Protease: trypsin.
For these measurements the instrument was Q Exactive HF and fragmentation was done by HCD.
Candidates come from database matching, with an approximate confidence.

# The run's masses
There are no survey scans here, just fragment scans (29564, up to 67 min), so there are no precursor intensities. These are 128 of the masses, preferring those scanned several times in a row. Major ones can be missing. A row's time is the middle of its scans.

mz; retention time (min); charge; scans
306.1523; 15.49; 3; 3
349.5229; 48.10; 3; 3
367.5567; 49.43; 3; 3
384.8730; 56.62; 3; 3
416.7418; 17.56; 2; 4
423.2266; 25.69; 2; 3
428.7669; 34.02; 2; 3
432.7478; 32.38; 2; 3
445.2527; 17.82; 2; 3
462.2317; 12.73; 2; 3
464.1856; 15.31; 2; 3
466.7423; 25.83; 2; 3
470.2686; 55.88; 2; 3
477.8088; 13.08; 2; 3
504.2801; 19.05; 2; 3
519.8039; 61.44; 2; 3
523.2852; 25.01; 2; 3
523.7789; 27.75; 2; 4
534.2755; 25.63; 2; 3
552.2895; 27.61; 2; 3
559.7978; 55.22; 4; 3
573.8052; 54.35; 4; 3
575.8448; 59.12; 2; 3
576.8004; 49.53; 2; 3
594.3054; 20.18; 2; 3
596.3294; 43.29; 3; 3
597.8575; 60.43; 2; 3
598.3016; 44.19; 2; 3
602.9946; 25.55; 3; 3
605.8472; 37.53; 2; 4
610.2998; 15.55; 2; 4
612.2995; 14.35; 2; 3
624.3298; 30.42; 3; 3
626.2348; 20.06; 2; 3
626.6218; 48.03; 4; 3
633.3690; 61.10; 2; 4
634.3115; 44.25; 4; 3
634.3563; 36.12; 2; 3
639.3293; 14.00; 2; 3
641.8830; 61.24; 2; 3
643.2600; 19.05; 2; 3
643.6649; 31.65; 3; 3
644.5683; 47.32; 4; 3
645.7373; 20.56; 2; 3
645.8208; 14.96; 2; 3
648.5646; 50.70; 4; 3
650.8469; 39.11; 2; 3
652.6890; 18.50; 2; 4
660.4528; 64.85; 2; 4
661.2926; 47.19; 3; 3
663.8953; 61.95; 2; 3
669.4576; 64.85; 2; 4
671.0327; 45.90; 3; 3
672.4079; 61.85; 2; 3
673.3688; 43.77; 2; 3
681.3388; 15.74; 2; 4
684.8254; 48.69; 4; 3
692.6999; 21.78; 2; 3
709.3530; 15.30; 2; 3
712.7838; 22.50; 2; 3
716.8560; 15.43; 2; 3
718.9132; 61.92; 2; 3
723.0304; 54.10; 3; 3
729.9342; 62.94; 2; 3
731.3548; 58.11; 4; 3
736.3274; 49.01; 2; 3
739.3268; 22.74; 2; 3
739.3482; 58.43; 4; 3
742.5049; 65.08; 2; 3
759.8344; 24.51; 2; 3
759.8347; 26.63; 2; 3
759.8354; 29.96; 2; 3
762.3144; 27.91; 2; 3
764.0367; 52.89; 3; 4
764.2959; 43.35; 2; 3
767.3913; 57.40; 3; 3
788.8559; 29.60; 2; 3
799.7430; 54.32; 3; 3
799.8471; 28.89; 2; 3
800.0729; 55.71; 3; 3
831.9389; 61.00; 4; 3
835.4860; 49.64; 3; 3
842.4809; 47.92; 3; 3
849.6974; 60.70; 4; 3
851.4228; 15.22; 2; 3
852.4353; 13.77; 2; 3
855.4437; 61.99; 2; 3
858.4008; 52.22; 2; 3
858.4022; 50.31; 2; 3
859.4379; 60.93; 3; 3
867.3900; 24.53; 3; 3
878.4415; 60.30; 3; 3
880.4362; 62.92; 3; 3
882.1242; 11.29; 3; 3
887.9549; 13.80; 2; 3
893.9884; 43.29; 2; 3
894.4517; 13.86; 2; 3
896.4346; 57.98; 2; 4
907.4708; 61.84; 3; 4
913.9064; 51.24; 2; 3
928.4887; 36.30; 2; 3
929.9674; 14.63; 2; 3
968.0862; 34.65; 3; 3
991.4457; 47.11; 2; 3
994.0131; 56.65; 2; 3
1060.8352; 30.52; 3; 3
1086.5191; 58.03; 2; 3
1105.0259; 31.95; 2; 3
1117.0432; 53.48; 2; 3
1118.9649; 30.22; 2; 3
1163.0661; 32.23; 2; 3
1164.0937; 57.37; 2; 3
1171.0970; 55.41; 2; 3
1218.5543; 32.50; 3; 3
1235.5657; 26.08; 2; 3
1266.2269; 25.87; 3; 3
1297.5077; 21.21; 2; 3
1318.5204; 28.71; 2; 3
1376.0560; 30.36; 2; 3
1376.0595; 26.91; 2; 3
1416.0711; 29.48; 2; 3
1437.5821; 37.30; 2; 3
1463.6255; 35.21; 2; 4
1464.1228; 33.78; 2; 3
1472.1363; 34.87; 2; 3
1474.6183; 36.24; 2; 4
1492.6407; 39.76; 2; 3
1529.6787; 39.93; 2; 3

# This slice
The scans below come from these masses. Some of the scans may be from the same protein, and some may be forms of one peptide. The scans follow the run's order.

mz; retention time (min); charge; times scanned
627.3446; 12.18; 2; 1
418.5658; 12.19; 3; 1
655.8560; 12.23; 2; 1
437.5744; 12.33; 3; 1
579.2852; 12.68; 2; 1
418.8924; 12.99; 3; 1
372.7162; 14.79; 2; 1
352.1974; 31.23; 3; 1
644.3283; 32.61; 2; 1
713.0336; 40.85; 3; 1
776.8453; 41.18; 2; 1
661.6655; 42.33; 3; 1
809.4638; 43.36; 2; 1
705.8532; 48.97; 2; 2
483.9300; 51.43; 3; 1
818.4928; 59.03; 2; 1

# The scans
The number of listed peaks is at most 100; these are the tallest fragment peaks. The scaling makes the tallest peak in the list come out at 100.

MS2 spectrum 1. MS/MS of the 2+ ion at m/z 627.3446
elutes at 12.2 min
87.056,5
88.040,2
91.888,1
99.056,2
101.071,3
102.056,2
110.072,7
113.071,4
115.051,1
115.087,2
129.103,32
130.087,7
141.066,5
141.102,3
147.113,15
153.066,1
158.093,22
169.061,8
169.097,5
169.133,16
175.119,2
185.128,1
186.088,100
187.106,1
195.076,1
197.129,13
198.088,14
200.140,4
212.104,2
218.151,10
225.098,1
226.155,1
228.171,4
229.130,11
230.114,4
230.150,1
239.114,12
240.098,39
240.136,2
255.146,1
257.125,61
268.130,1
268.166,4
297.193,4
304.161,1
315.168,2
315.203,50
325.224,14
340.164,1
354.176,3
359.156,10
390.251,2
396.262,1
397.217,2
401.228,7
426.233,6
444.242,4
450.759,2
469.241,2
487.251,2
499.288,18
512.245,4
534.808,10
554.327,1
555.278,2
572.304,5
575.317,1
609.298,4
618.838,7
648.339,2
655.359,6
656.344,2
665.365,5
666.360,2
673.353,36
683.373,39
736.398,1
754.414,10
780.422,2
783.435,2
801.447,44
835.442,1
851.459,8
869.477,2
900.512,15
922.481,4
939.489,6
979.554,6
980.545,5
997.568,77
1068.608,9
Sequences that fit:
1) NAAPVKTQEPAK, near certain
Interpreted peaks:
y(1) +K: 147.11
y(2) +A: 218.15
y(3) +P: 315.20
y(4) +E: 444.24
y(5) +Q: 572.30
y(6) +T: 673.35
y(7) +K: 801.45
y(7)^2: 401.23
y(8) +V: 900.51
y(8)^2: 450.76
y(9) +P: 997.57
y(9)^2: 499.29
y(10) +A: 1068.61
y(10)^2: 534.81
b(2) +NA: 186.09
b(3) +A: 257.13
b(4) +P: 354.18
b(9): 939.49
y(1)-18: 129.10
y(1)-17: 130.09
y(2)-18: 200.14
y(3)-18: 297.19
y(4)-18: 426.23
y(5)-17: 555.28
y(7)-18: 783.44
y(9)-18: 979.55
y(9)-17: 980.55
b(2)-17: 169.06
b(3)-18: 239.11
b(3)-17: 240.10
b(7)-17: 665.37
b(8)-17^2: 397.22
a(1): 87.06
a(2): 158.09
a(3): 229.13
precursor-17^2: 618.84
internal AP-28: 141.10
internal AP: 169.10
internal PV-28: 169.13
internal PV: 197.13
internal TQ-18: 212.10
internal VK: 228.17
internal TQ: 230.11
internal KT: 230.15
internal AAP: 240.14
internal APV: 268.17
internal PVK: 325.22
internal TQE: 359.16
internal APVK: 396.26
internal KTQE: 487.25
internal PVKTQ: 554.33
internal PVKTQE: 683.37
immonium Q: 101.07
immonium E: 102.06

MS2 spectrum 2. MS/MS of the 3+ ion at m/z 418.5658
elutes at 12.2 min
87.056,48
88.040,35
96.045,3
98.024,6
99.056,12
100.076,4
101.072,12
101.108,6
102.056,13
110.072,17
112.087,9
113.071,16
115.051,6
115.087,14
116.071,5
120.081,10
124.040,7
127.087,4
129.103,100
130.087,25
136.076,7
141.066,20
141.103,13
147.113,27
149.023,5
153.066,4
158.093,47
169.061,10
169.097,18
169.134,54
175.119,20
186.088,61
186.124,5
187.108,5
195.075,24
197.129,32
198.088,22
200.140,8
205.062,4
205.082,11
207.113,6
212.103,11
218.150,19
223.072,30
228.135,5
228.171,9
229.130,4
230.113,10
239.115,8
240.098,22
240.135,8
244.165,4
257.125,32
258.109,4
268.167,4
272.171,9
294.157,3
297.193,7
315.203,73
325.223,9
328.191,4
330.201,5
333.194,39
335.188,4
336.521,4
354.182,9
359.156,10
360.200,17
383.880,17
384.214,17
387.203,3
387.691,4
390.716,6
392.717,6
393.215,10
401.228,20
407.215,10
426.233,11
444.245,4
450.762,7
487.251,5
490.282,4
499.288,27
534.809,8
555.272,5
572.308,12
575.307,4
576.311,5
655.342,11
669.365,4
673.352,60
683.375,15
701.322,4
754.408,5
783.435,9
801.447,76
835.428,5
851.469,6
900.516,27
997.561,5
The same neutral mass as scan 1, in a different charge state and at about the same time. The peaks in common include scan 1's y(6), y(7), y(7)^2, y(8), y(8)^2, y(9), y(9)^2 and y(10)^2.
Sequences that fit:
1) NAAPVKTQEPAK, near certain
Interpreted peaks:
y(1) +K: 147.11
y(2) +A: 218.15
y(3) +P: 315.20
y(4) +E: 444.25
y(5) +Q: 572.31
y(6) +T: 673.35
y(7) +K: 801.45
y(7)^2: 401.23
y(8) +V: 900.52
y(8)^2: 450.76
y(9) +P: 997.56
y(9)^2: 499.29
y(9)^3: 333.19
y(10)^2 +A: 534.81
b(2) +NA: 186.09
b(3) +A: 257.13
b(4) +P: 354.18
y(1)-18: 129.10
y(1)-17: 130.09
y(2)-18: 200.14
y(3)-18: 297.19
y(4)-18: 426.23
y(5)-17: 555.27
y(6)-18: 655.34
y(7)-18: 783.44
y(7)-17^2: 392.72
y(9)-18^2: 490.28
b(2)-17: 169.06
b(3)-18: 239.12
b(3)-17: 240.10
a(1): 87.06
a(2): 158.09
a(3): 229.13
internal AP-28: 141.10
internal AP: 169.10
internal PV-28: 169.13
internal PV: 197.13
internal TQ-18: 212.10
internal VK: 228.17
internal TQ: 230.11
internal AAP: 240.14
internal QE: 258.11
internal APV: 268.17
internal PVK: 325.22
internal TQE: 359.16
internal KTQE: 487.25
internal PVKTQE: 683.38
immonium Q: 101.07
immonium K: 101.11
immonium E: 102.06

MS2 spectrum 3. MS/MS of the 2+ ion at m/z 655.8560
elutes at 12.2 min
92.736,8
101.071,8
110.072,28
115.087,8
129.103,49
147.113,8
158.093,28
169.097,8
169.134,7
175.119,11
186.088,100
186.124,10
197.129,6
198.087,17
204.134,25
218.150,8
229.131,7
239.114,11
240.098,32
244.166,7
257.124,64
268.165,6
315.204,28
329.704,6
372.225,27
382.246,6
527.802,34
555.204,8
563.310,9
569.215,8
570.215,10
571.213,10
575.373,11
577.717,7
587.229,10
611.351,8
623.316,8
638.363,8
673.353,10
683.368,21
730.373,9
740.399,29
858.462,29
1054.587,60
Relative to scan 2, the neutral mass is about 57.02 Da heavier. Shared peaks include scan 2's b(2), b(3), y(1), y(2), y(3) and y(6). Shifted by that mass, divided by the ion's charge: scan 2's y(7) to 858.46, y(9) to 1054.59, y(9)^2 to 527.80, y(10)^2 to 563.31.
Sequences that fit:
1) NAAPVK(+57.02)TQEPAK, likely
2) NAAPVKTQE(+57.02)PAK, long shot
The site of the modification is ambiguous.
Interpreted peaks (top candidate):
y(1) +K: 147.11
y(2) +A: 218.15
y(3) +P: 315.20
y(6) +TQE: 673.35
y(7) +K(+57.02): 858.46
y(9) +PV: 1054.59
y(9)^2: 527.80
y(10)^2 +A: 563.31
b(2) +NA: 186.09
b(3) +A: 257.12
b(6) +PVK(+57.02): 638.36
y(1)-18: 129.10
b(3)-18: 239.11
b(3)-17: 240.10
a(2): 158.09
a(3): 229.13
internal AP: 169.10
internal PV-28: 169.13
internal PV: 197.13
internal APV: 268.17
internal PVK(+57.02): 382.25
internal PVK(+57.02)TQ: 611.35
internal PVK(+57.02)TQE: 740.40
immonium Q: 101.07

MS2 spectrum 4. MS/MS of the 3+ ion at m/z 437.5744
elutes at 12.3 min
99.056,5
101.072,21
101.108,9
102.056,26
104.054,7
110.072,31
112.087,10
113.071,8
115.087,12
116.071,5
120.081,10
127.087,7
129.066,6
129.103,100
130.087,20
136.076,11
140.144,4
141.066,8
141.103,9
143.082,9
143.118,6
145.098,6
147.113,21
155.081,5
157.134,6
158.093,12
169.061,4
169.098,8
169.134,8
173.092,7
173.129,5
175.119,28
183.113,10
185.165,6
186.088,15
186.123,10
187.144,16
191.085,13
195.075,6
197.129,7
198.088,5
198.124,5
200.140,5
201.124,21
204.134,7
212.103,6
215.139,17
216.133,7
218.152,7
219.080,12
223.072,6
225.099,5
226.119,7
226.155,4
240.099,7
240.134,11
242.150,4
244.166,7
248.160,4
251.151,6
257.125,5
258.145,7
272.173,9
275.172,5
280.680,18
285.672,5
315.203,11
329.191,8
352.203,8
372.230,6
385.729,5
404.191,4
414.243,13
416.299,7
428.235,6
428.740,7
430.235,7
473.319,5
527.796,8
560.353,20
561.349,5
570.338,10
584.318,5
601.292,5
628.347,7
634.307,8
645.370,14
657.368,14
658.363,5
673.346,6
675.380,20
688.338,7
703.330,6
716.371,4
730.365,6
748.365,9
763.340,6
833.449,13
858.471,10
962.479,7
Sequences that fit:
1) NAAPVK(+57.02)TQEPAK, long shot
2) NAAPVKTQE(+57.02)PAK, long shot
The site of the modification is ambiguous.
Interpreted peaks (top candidate):
y(1) +K: 147.11
y(2) +A: 218.15
y(3) +P: 315.20
y(6) +TQE: 673.35
y(7) +K(+57.02): 858.47
y(9)^2 +PV: 527.80
y(9)^3: 352.20
b(2) +NA: 186.09
b(3) +A: 257.13
y(1)-18: 129.10
y(1)-17: 130.09
y(2)-18: 200.14
y(2)-17: 201.12
b(2)-17: 169.06
b(3)-17: 240.10
a(2): 158.09
immonium Q: 101.07
immonium K: 101.11
immonium E: 102.06

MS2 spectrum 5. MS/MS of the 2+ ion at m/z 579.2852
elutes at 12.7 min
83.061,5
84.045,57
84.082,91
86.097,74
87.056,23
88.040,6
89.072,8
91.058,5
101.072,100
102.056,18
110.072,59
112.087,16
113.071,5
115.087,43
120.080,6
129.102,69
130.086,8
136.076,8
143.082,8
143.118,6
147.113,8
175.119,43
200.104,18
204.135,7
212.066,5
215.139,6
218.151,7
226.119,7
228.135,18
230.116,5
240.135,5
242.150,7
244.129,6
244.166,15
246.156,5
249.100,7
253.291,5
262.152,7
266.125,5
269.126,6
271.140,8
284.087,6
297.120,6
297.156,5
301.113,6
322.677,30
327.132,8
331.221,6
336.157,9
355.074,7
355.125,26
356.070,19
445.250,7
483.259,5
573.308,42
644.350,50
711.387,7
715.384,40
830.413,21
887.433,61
Sequences that fit:
1) AAQGDAAGAAQAR, near certain
Interpreted peaks:
y(1) +R: 175.12
y(2) +A: 246.16
y(4) +AQ: 445.25
y(6) +GA: 573.31
y(7) +A: 644.35
y(7)^2: 322.68
y(8) +A: 715.38
y(9) +D: 830.41
y(10) +G: 887.43
b(2) +AA: 143.08
b(3) +Q: 271.14
a(2): 115.09
internal AAG: 200.10
internal QGD: 301.11
immonium Q-17: 84.05
immonium D: 88.04
immonium Q: 101.07
immonium R-17: 112.09

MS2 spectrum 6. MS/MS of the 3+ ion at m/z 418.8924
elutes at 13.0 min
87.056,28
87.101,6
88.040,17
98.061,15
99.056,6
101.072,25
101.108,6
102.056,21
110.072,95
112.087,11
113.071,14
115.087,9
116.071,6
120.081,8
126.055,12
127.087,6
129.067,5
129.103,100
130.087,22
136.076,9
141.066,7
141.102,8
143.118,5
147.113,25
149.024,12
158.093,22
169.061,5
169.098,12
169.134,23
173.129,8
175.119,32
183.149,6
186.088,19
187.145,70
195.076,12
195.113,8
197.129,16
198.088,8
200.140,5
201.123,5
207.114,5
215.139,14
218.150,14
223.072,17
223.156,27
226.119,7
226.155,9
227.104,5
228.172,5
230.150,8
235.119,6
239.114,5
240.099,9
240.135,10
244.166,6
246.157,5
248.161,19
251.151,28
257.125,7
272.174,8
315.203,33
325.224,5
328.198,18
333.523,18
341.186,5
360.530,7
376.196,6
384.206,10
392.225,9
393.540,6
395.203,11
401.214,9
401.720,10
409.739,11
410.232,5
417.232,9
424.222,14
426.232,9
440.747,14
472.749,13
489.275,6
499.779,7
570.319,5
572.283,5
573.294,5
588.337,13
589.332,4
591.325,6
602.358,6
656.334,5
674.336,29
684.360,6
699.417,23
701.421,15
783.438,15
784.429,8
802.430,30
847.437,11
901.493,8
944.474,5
Relative to scan 2, this peptide measures about 0.98 Da heavier. The peaks in common include that scan's b(2), b(3), y(1), y(2) and y(3). Moved by the same mass, divided by the ion's charge: that scan's y(5) to 573.29, y(6) to 674.34, y(7) to 802.43, y(7)^2 to 401.72, y(8) to 901.49.
Sequences that fit:
1) NAAPVKTQ(+0.98)EPAK, near certain
Interpreted peaks:
y(1) +K: 147.11
y(2) +A: 218.15
y(3) +P: 315.20
y(5) +Q(+0.98)E: 573.29
y(6) +T: 674.34
y(7) +K: 802.43
y(7)^2: 401.72
y(8) +V: 901.49
y(9)^2 +P: 499.78
y(9)^3: 333.52
b(2) +NA: 186.09
b(3) +A: 257.13
y(1)-18: 129.10
y(1)-17: 130.09
y(2)-18: 200.14
y(2)-17: 201.12
y(4)-18: 426.23
b(2)-17: 169.06
b(3)-18: 239.11
b(3)-17: 240.10
a(1): 87.06
a(2): 158.09
internal AAP: 240.14
internal PVK: 325.22
internal PVKTQ(+0.98)E: 684.36
immonium K: 101.11
immonium E: 102.06

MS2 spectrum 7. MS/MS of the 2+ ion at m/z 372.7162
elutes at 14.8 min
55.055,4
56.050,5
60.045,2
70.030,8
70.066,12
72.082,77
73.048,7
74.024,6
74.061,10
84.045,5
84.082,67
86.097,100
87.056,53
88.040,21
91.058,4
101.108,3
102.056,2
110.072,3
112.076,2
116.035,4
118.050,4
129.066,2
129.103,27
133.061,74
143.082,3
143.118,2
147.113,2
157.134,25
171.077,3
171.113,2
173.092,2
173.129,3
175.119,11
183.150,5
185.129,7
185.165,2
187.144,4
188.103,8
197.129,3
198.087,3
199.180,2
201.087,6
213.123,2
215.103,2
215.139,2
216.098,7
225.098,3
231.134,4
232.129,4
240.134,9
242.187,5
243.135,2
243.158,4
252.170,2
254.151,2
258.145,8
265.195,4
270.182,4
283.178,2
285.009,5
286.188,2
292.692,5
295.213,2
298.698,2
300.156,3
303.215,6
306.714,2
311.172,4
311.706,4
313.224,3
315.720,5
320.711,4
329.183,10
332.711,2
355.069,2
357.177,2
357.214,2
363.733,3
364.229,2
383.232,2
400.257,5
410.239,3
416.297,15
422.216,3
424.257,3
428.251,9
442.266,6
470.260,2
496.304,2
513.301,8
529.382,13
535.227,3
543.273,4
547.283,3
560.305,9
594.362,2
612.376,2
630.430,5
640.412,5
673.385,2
Sequences that fit:
1) ALKEAVN, near certain
Interpreted peaks:
y(1) +N: 133.06
y(2) +V: 232.13
y(5) +KEA: 560.31
y(6) +L: 673.39
b(2) +AL: 185.13
b(3) +K: 313.22
b(4) +E: 442.27
b(5) +A: 513.30
b(6) +V: 612.38
y(1)-17: 116.04
y(2)-17: 215.10
y(5)-17: 543.27
b(3)-18: 295.21
b(4)-18: 424.26
b(4)-17^2: 213.12
b(6)-18: 594.36
a(2): 157.13
internal EAV: 300.16
internal KEA-18: 311.17
internal KEA: 329.18
internal KEAV: 428.25
immonium V: 72.08
immonium E-18: 84.05
immonium K-17: 84.08
immonium L/I: 86.10
immonium N: 87.06
immonium K: 101.11
immonium E: 102.06

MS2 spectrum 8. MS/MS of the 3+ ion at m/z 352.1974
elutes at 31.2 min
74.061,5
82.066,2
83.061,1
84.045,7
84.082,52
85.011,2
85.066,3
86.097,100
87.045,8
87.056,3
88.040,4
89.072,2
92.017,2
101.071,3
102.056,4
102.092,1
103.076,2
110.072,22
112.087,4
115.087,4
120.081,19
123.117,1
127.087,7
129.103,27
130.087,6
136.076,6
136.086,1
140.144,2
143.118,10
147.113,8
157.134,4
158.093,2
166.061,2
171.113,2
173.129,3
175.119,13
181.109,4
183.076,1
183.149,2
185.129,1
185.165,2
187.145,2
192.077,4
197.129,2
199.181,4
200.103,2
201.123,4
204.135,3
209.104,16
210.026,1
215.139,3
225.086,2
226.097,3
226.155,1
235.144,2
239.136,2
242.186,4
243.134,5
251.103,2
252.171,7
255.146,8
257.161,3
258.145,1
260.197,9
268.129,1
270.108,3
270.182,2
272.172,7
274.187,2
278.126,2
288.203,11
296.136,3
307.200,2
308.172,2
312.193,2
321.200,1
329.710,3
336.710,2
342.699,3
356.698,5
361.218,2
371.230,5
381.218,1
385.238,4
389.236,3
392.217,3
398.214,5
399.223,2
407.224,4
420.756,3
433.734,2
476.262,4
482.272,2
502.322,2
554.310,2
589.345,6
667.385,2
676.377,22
Sequences that fit:
1) AVAHSLGFPR, near certain
Interpreted peaks:
y(1) +R: 175.12
y(2) +P: 272.17
y(4) +GF: 476.26
y(5) +L: 589.35
y(6) +S: 676.38
y(7)^2 +H: 407.22
b(2) +AV: 171.11
y(1)-17: 158.09
y(2)-17: 255.15
y(7)-18^2: 398.21
y(8)-18^2: 433.73
a(2): 143.12
internal SL-28: 173.13
internal AH-28: 181.11
internal SL: 201.12
internal AH: 209.10
internal SLG: 258.15
internal AHS-18: 278.13
internal AHS: 296.14
internal VAH: 308.17
immonium L/I: 86.10
immonium H: 110.07
immonium R-17: 112.09
immonium F: 120.08

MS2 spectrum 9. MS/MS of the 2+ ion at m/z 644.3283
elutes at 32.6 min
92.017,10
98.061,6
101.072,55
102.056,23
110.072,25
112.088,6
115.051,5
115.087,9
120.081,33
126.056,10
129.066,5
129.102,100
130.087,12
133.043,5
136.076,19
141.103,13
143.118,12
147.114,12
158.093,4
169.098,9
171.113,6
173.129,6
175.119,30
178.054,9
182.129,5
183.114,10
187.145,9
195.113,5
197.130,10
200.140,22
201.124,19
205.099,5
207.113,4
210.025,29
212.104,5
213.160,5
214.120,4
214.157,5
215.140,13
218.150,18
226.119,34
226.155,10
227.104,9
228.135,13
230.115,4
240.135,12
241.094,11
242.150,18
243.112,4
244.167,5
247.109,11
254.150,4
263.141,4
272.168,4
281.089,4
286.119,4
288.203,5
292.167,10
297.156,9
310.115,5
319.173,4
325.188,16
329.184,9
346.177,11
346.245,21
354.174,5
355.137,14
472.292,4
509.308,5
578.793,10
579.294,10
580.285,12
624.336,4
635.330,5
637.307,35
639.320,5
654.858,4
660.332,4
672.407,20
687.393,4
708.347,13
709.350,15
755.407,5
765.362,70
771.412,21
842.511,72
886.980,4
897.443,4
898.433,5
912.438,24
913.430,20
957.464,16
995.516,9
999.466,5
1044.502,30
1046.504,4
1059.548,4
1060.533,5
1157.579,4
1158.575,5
Sequences that fit:
1) GAISGEFDYKAK selected as M+2, near certain
Interpreted peaks:
y(1) +K: 147.11
y(2) +A: 218.15
y(3) +K: 346.25
y(4) +Y: 509.31
y(5) +D: 624.34
y(6) +F: 771.41
y(8) +GE: 957.46
y(9) +S: 1044.50
y(10) +I: 1157.58
y(10)^2: 579.29
b(2) +GA: 129.07
b(3) +I: 242.15
b(4) +S: 329.18
y(1)-18: 129.10
y(1)-17: 130.09
y(2)-18: 200.14
y(2)-17: 201.12
a(2): 101.07
a(3): 214.16
immonium E: 102.06
immonium F: 120.08
immonium Y: 136.08
y(10) isotope: 1158.58

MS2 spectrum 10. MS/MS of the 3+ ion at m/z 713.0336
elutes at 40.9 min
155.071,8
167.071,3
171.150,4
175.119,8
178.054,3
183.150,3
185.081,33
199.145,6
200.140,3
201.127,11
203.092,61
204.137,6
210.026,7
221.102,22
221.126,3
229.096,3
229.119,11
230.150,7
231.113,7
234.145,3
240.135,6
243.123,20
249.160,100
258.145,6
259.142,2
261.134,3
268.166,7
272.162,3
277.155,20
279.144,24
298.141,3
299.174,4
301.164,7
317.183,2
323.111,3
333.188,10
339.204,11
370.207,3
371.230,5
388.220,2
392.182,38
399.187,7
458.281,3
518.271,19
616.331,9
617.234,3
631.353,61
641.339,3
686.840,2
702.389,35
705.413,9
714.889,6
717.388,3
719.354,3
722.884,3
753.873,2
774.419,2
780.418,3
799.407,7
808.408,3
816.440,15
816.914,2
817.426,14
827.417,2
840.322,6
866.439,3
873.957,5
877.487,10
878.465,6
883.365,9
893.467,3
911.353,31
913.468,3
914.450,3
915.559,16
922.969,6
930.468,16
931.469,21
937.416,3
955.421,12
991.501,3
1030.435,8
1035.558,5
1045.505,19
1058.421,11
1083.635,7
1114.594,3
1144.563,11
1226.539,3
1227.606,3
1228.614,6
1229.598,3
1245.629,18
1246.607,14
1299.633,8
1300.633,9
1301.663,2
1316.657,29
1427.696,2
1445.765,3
Sequences that fit:
1) YIDISTKATVDNNALGQGTR, near certain
Interpreted peaks:
y(1) +R: 175.12
y(3) +GT: 333.19
y(5) +GQ: 518.27
y(6) +L: 631.35
y(7) +A: 702.39
y(8) +N: 816.44
y(9) +N: 930.47
y(10) +D: 1045.51
y(11) +V: 1144.56
y(12) +T: 1245.63
y(13) +A: 1316.66
y(14)^2 +K: 722.88
y(16)^2 +ST: 816.91
b(2) +YI: 277.16
b(3) +D: 392.18
b(14)^2: 753.87
b(18)^2: 931.47
y(8)-17: 799.41
y(12)-18: 1227.61
y(13)-17: 1299.63
y(16)-17^2: 808.41
b(2)-18: 259.14
b(18)-17^2: 922.97
a(2): 249.16
internal KA: 200.14
internal NN: 229.10
internal ID: 229.12
internal TK: 230.15
internal ATV: 272.16
internal NAL: 299.17
internal STK: 317.18
internal ALGQ: 370.21
internal STKA: 388.22
y(13)-17 isotope: 1300.63

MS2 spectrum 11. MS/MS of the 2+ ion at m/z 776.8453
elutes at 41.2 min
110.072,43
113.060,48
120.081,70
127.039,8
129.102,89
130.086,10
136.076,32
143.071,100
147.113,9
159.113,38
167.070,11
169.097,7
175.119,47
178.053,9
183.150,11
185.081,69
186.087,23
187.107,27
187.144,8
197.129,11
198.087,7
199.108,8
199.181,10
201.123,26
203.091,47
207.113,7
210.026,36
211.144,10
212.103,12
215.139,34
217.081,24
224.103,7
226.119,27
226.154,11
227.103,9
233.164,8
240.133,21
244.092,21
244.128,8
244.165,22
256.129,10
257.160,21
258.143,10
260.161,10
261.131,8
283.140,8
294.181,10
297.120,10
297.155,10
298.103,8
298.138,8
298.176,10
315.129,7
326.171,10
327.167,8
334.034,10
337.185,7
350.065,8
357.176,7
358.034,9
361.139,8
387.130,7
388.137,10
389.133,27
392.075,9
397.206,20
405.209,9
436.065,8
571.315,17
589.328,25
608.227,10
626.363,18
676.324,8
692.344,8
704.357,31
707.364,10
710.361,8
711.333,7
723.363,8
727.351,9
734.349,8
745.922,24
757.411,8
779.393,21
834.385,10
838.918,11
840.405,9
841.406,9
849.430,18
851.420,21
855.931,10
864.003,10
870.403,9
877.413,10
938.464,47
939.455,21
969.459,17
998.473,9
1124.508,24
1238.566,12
Sequences that fit:
1) ANENGESFDALTER, near certain
Interpreted peaks:
y(1) +R: 175.12
y(3) +TE: 405.21
y(5) +AL: 589.33
y(6) +D: 704.36
y(7) +F: 851.42
y(8) +S: 938.46
y(10) +GE: 1124.51
y(11) +N: 1238.57
b(2) +AN: 186.09
b(3) +E: 315.13
y(5)-18: 571.32
b(3)-18: 297.12
b(3)-17: 298.10
immonium F: 120.08

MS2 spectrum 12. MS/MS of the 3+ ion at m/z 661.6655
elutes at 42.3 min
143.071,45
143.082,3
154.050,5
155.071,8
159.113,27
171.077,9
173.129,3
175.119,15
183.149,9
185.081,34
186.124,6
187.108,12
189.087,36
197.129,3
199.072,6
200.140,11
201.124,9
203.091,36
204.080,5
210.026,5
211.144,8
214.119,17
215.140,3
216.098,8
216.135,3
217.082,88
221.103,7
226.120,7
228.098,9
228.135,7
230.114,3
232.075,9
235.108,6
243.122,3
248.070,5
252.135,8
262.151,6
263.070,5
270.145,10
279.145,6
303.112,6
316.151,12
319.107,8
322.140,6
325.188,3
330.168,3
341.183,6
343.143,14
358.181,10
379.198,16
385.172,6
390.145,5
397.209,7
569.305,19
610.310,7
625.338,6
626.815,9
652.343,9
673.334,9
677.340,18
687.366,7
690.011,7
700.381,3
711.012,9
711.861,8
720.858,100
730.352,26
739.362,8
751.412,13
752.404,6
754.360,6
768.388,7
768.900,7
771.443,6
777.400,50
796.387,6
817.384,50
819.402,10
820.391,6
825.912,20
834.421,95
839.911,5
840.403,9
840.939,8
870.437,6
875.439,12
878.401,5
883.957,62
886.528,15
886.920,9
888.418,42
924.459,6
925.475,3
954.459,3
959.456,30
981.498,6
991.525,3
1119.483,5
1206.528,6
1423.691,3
Sequences that fit:
1) SEVNLSTDETRVSYGIGR, near certain
Interpreted peaks:
y(1) +R: 175.12
y(6): 652.34
y(7) +V: 751.41
y(10)^2 +ETR: 569.31
y(11)^2 +D: 626.82
y(12)^2 +T: 677.34
y(13)^2 +S: 720.86
y(14)^2 +L: 777.40
y(15)^2 +N: 834.42
y(16)^2 +V: 883.96
b(2) +SE: 217.08
b(3) +V: 316.15
y(9)-17: 991.53
y(13)-17: 1423.69
y(14)-18^2: 768.39
y(15)-17^2: 825.91
y(16)-17^2: 875.44
b(2)-18: 199.07
a(2): 189.09
internal VS-28: 159.11
internal LS-28: 173.13
internal VN-28: 186.12
internal VS: 187.11
internal NL-28: 200.14
internal LS: 201.12
internal VN: 214.12
internal NL: 228.14

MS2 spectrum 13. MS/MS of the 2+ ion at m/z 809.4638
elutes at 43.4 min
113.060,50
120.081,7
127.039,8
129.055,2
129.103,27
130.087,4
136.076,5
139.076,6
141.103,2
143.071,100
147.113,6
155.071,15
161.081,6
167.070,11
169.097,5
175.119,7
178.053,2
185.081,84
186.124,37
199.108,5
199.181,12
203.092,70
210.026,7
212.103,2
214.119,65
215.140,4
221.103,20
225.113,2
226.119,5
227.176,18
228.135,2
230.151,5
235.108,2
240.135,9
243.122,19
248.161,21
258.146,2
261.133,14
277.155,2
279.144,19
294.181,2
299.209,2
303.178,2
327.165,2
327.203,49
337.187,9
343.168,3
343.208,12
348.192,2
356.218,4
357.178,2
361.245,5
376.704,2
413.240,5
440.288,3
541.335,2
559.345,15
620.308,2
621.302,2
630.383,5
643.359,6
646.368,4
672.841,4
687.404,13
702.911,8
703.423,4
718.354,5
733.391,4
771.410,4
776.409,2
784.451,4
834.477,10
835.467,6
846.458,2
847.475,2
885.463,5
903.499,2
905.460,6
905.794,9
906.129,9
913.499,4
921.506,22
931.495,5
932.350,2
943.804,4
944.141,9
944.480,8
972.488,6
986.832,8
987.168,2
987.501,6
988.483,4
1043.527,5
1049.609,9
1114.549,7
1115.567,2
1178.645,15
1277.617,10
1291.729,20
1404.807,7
Sequences that fit:
1) NVIIEKSFGAPTITK, near certain
Interpreted peaks:
y(1) +K: 147.11
y(2) +T: 248.16
y(3) +I: 361.25
y(5) +PT: 559.35
y(6) +A: 630.38
y(7) +G: 687.40
y(8) +F: 834.48
y(9) +S: 921.51
y(10) +K: 1049.61
y(11) +E: 1178.65
y(12) +I: 1291.73
y(12)^2: 646.37
y(13) +I: 1404.81
y(13)^2: 702.91
b(2) +NV: 214.12
b(3) +I: 327.20
b(4) +I: 440.29
b(7) +EKS: 784.45
y(1)-18: 129.10
y(1)-17: 130.09
y(2)-18: 230.15
y(5)-18: 541.34
y(9)-18: 903.50
a(2): 186.12
a(3): 299.21
internal GAP: 226.12
internal GAPT: 327.17
internal IIE: 356.22
internal PTIT: 413.24
immonium F: 120.08

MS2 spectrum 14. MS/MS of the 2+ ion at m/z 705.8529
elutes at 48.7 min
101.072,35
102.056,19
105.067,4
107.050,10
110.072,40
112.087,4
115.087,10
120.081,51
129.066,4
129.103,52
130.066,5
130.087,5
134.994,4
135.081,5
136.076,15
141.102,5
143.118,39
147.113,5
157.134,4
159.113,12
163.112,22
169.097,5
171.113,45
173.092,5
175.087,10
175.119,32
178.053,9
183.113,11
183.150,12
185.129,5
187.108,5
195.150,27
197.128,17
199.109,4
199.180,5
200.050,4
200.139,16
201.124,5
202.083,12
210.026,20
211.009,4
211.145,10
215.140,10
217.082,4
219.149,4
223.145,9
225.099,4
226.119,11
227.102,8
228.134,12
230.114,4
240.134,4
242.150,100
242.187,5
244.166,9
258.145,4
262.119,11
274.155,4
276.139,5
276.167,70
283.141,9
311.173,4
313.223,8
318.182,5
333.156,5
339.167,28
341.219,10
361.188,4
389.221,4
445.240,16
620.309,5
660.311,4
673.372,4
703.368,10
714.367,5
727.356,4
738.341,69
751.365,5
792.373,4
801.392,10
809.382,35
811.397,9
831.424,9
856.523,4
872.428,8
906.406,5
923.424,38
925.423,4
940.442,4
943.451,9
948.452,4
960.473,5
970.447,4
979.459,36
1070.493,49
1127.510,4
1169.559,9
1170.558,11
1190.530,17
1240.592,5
Sequences that fit:
1) GIAVFNAPYSN(+0.98)TR, near certain
Interpreted peaks:
y(1) +R: 175.12
y(2) +T: 276.17
y(6): 738.34
y(7) +A: 809.38
y(8) +N: 923.42
y(9) +F: 1070.49
y(10) +V: 1169.56
y(11) +A: 1240.59
b(2) +GI: 171.11
b(3) +A: 242.15
b(4) +V: 341.22
b(7) +FNA: 673.37
a(2): 143.12
a(4): 313.22
internal AP-28: 141.10
internal IA-28: 157.13
internal AP: 169.10
internal IA: 185.13
internal N(+0.98)T: 217.08
internal FN: 262.12
internal NAP: 283.14
internal AVF: 318.18
internal FNA: 333.16
internal VFN: 361.19
immonium R-17: 112.09
immonium F: 120.08
immonium Y: 136.08
y(10) isotope: 1170.56

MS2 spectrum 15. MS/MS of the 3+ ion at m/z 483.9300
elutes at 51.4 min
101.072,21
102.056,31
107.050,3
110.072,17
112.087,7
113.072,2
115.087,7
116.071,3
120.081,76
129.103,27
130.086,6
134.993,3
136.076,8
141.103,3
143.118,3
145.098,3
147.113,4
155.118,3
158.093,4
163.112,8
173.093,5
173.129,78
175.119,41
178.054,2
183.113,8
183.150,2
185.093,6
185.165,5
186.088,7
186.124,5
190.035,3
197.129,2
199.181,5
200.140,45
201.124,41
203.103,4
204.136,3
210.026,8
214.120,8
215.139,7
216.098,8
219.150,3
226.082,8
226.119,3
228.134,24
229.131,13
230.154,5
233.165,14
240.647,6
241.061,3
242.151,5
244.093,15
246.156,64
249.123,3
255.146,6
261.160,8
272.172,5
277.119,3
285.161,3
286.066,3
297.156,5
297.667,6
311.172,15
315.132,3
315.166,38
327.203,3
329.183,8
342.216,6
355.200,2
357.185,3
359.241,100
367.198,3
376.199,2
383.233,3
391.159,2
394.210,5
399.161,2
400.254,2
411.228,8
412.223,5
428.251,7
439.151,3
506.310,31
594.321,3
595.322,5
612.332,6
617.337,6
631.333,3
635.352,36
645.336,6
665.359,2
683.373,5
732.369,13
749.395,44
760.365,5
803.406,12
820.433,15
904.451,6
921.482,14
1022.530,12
Sequences that fit:
1) TVNLTTANEFIAR, near certain
Interpreted peaks:
y(1) +R: 175.12
y(2) +A: 246.16
y(3) +I: 359.24
y(4) +F: 506.31
y(5) +E: 635.35
y(6) +N: 749.40
y(7) +A: 820.43
y(8) +T: 921.48
y(9) +T: 1022.53
b(2) +TV: 201.12
b(3) +N: 315.17
b(4) +L: 428.25
y(1)-17: 158.09
y(2)-17: 229.13
y(3)-17: 342.22
y(5)-18: 617.34
y(6)-17: 732.37
y(7)-17: 803.41
y(8)-17: 904.45
b(2)-18: 183.11
b(3)-18: 297.16
b(4)-17: 411.23
b(6)-18: 612.33
b(7)-18: 683.37
a(2): 173.13
a(4): 400.25
internal TA-28: 145.10
internal TA: 173.09
internal TT-18: 185.09
internal AN: 186.09
internal VN-28: 186.12
internal LT-18: 197.13
internal NL-28: 200.14
internal TT: 203.10
internal VN: 214.12
internal LT: 215.14
internal NE-28: 216.10
internal NE-18: 226.08
internal NL: 228.13
internal FI-28: 233.17
internal NE: 244.09
internal EF-28: 249.12
internal FI: 261.16
internal EF: 277.12
internal NLT-18: 311.17
internal ANE: 315.13
internal VNL: 327.20
internal NLT: 329.18
internal NEF: 391.16
immonium E: 102.06
immonium R-17: 112.09
immonium F: 120.08

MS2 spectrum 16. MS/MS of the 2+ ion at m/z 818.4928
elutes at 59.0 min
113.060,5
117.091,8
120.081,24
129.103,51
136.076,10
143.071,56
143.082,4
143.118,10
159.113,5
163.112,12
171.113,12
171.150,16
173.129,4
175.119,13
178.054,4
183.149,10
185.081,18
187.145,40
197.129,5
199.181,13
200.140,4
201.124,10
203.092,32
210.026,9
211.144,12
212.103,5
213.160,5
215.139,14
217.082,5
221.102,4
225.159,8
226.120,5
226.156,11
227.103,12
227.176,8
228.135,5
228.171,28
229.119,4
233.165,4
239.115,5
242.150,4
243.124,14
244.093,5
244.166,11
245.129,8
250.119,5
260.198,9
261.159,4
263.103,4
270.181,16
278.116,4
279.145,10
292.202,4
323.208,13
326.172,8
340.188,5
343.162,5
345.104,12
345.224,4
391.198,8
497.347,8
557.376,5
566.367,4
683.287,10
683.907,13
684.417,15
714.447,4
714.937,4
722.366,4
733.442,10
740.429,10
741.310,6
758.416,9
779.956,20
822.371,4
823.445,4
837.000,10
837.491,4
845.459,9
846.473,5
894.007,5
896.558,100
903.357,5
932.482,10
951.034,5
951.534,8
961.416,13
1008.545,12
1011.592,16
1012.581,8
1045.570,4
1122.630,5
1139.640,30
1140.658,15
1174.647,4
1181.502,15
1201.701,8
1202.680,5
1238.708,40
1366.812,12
Sequences that fit:
1) GIVKVQDPLEIVGLR, near certain
Interpreted peaks:
y(1) +R: 175.12
y(3) +GL: 345.22
y(5) +IV: 557.38
y(8) +PLE: 896.56
y(9) +D: 1011.59
y(10) +Q: 1139.64
y(11) +V: 1238.71
y(12) +K: 1366.81
y(12)^2: 683.91
y(13)^2 +V: 733.44
b(2) +GI: 171.11
b(3) +V: 270.18
b(5) +KV: 497.35
b(7) +QD: 740.43
b(8) +P: 837.49
y(10)-17: 1122.63
a(2): 143.12
internal DPL: 326.17
internal PLE: 340.19
internal VQD: 343.16

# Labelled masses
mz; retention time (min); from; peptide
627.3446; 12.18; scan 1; NAAPVKTQEPAK
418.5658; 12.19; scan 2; NAAPVKTQEPAK
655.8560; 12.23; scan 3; NAAPVK(+57.02)TQEPAK (uncertain)
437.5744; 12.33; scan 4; NAAPVK(+57.02)TQEPAK (only a guess)
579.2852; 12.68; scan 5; AAQGDAAGAAQAR
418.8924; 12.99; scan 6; NAAPVKTQ(+0.98)EPAK
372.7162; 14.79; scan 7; ALKEAVN
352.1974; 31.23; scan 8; AVAHSLGFPR
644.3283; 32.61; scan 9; GAISGEFDYKAK selected as M+2
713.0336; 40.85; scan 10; YIDISTKATVDNNALGQGTR
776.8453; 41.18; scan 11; ANENGESFDALTER
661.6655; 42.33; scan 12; SEVNLSTDETRVSYGIGR
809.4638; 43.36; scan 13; NVIIEKSFGAPTITK
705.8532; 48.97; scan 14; GIAVFNAPYSN(+0.98)TR
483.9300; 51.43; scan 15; TVNLTTANEFIAR
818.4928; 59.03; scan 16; GIVKVQDPLEIVGLR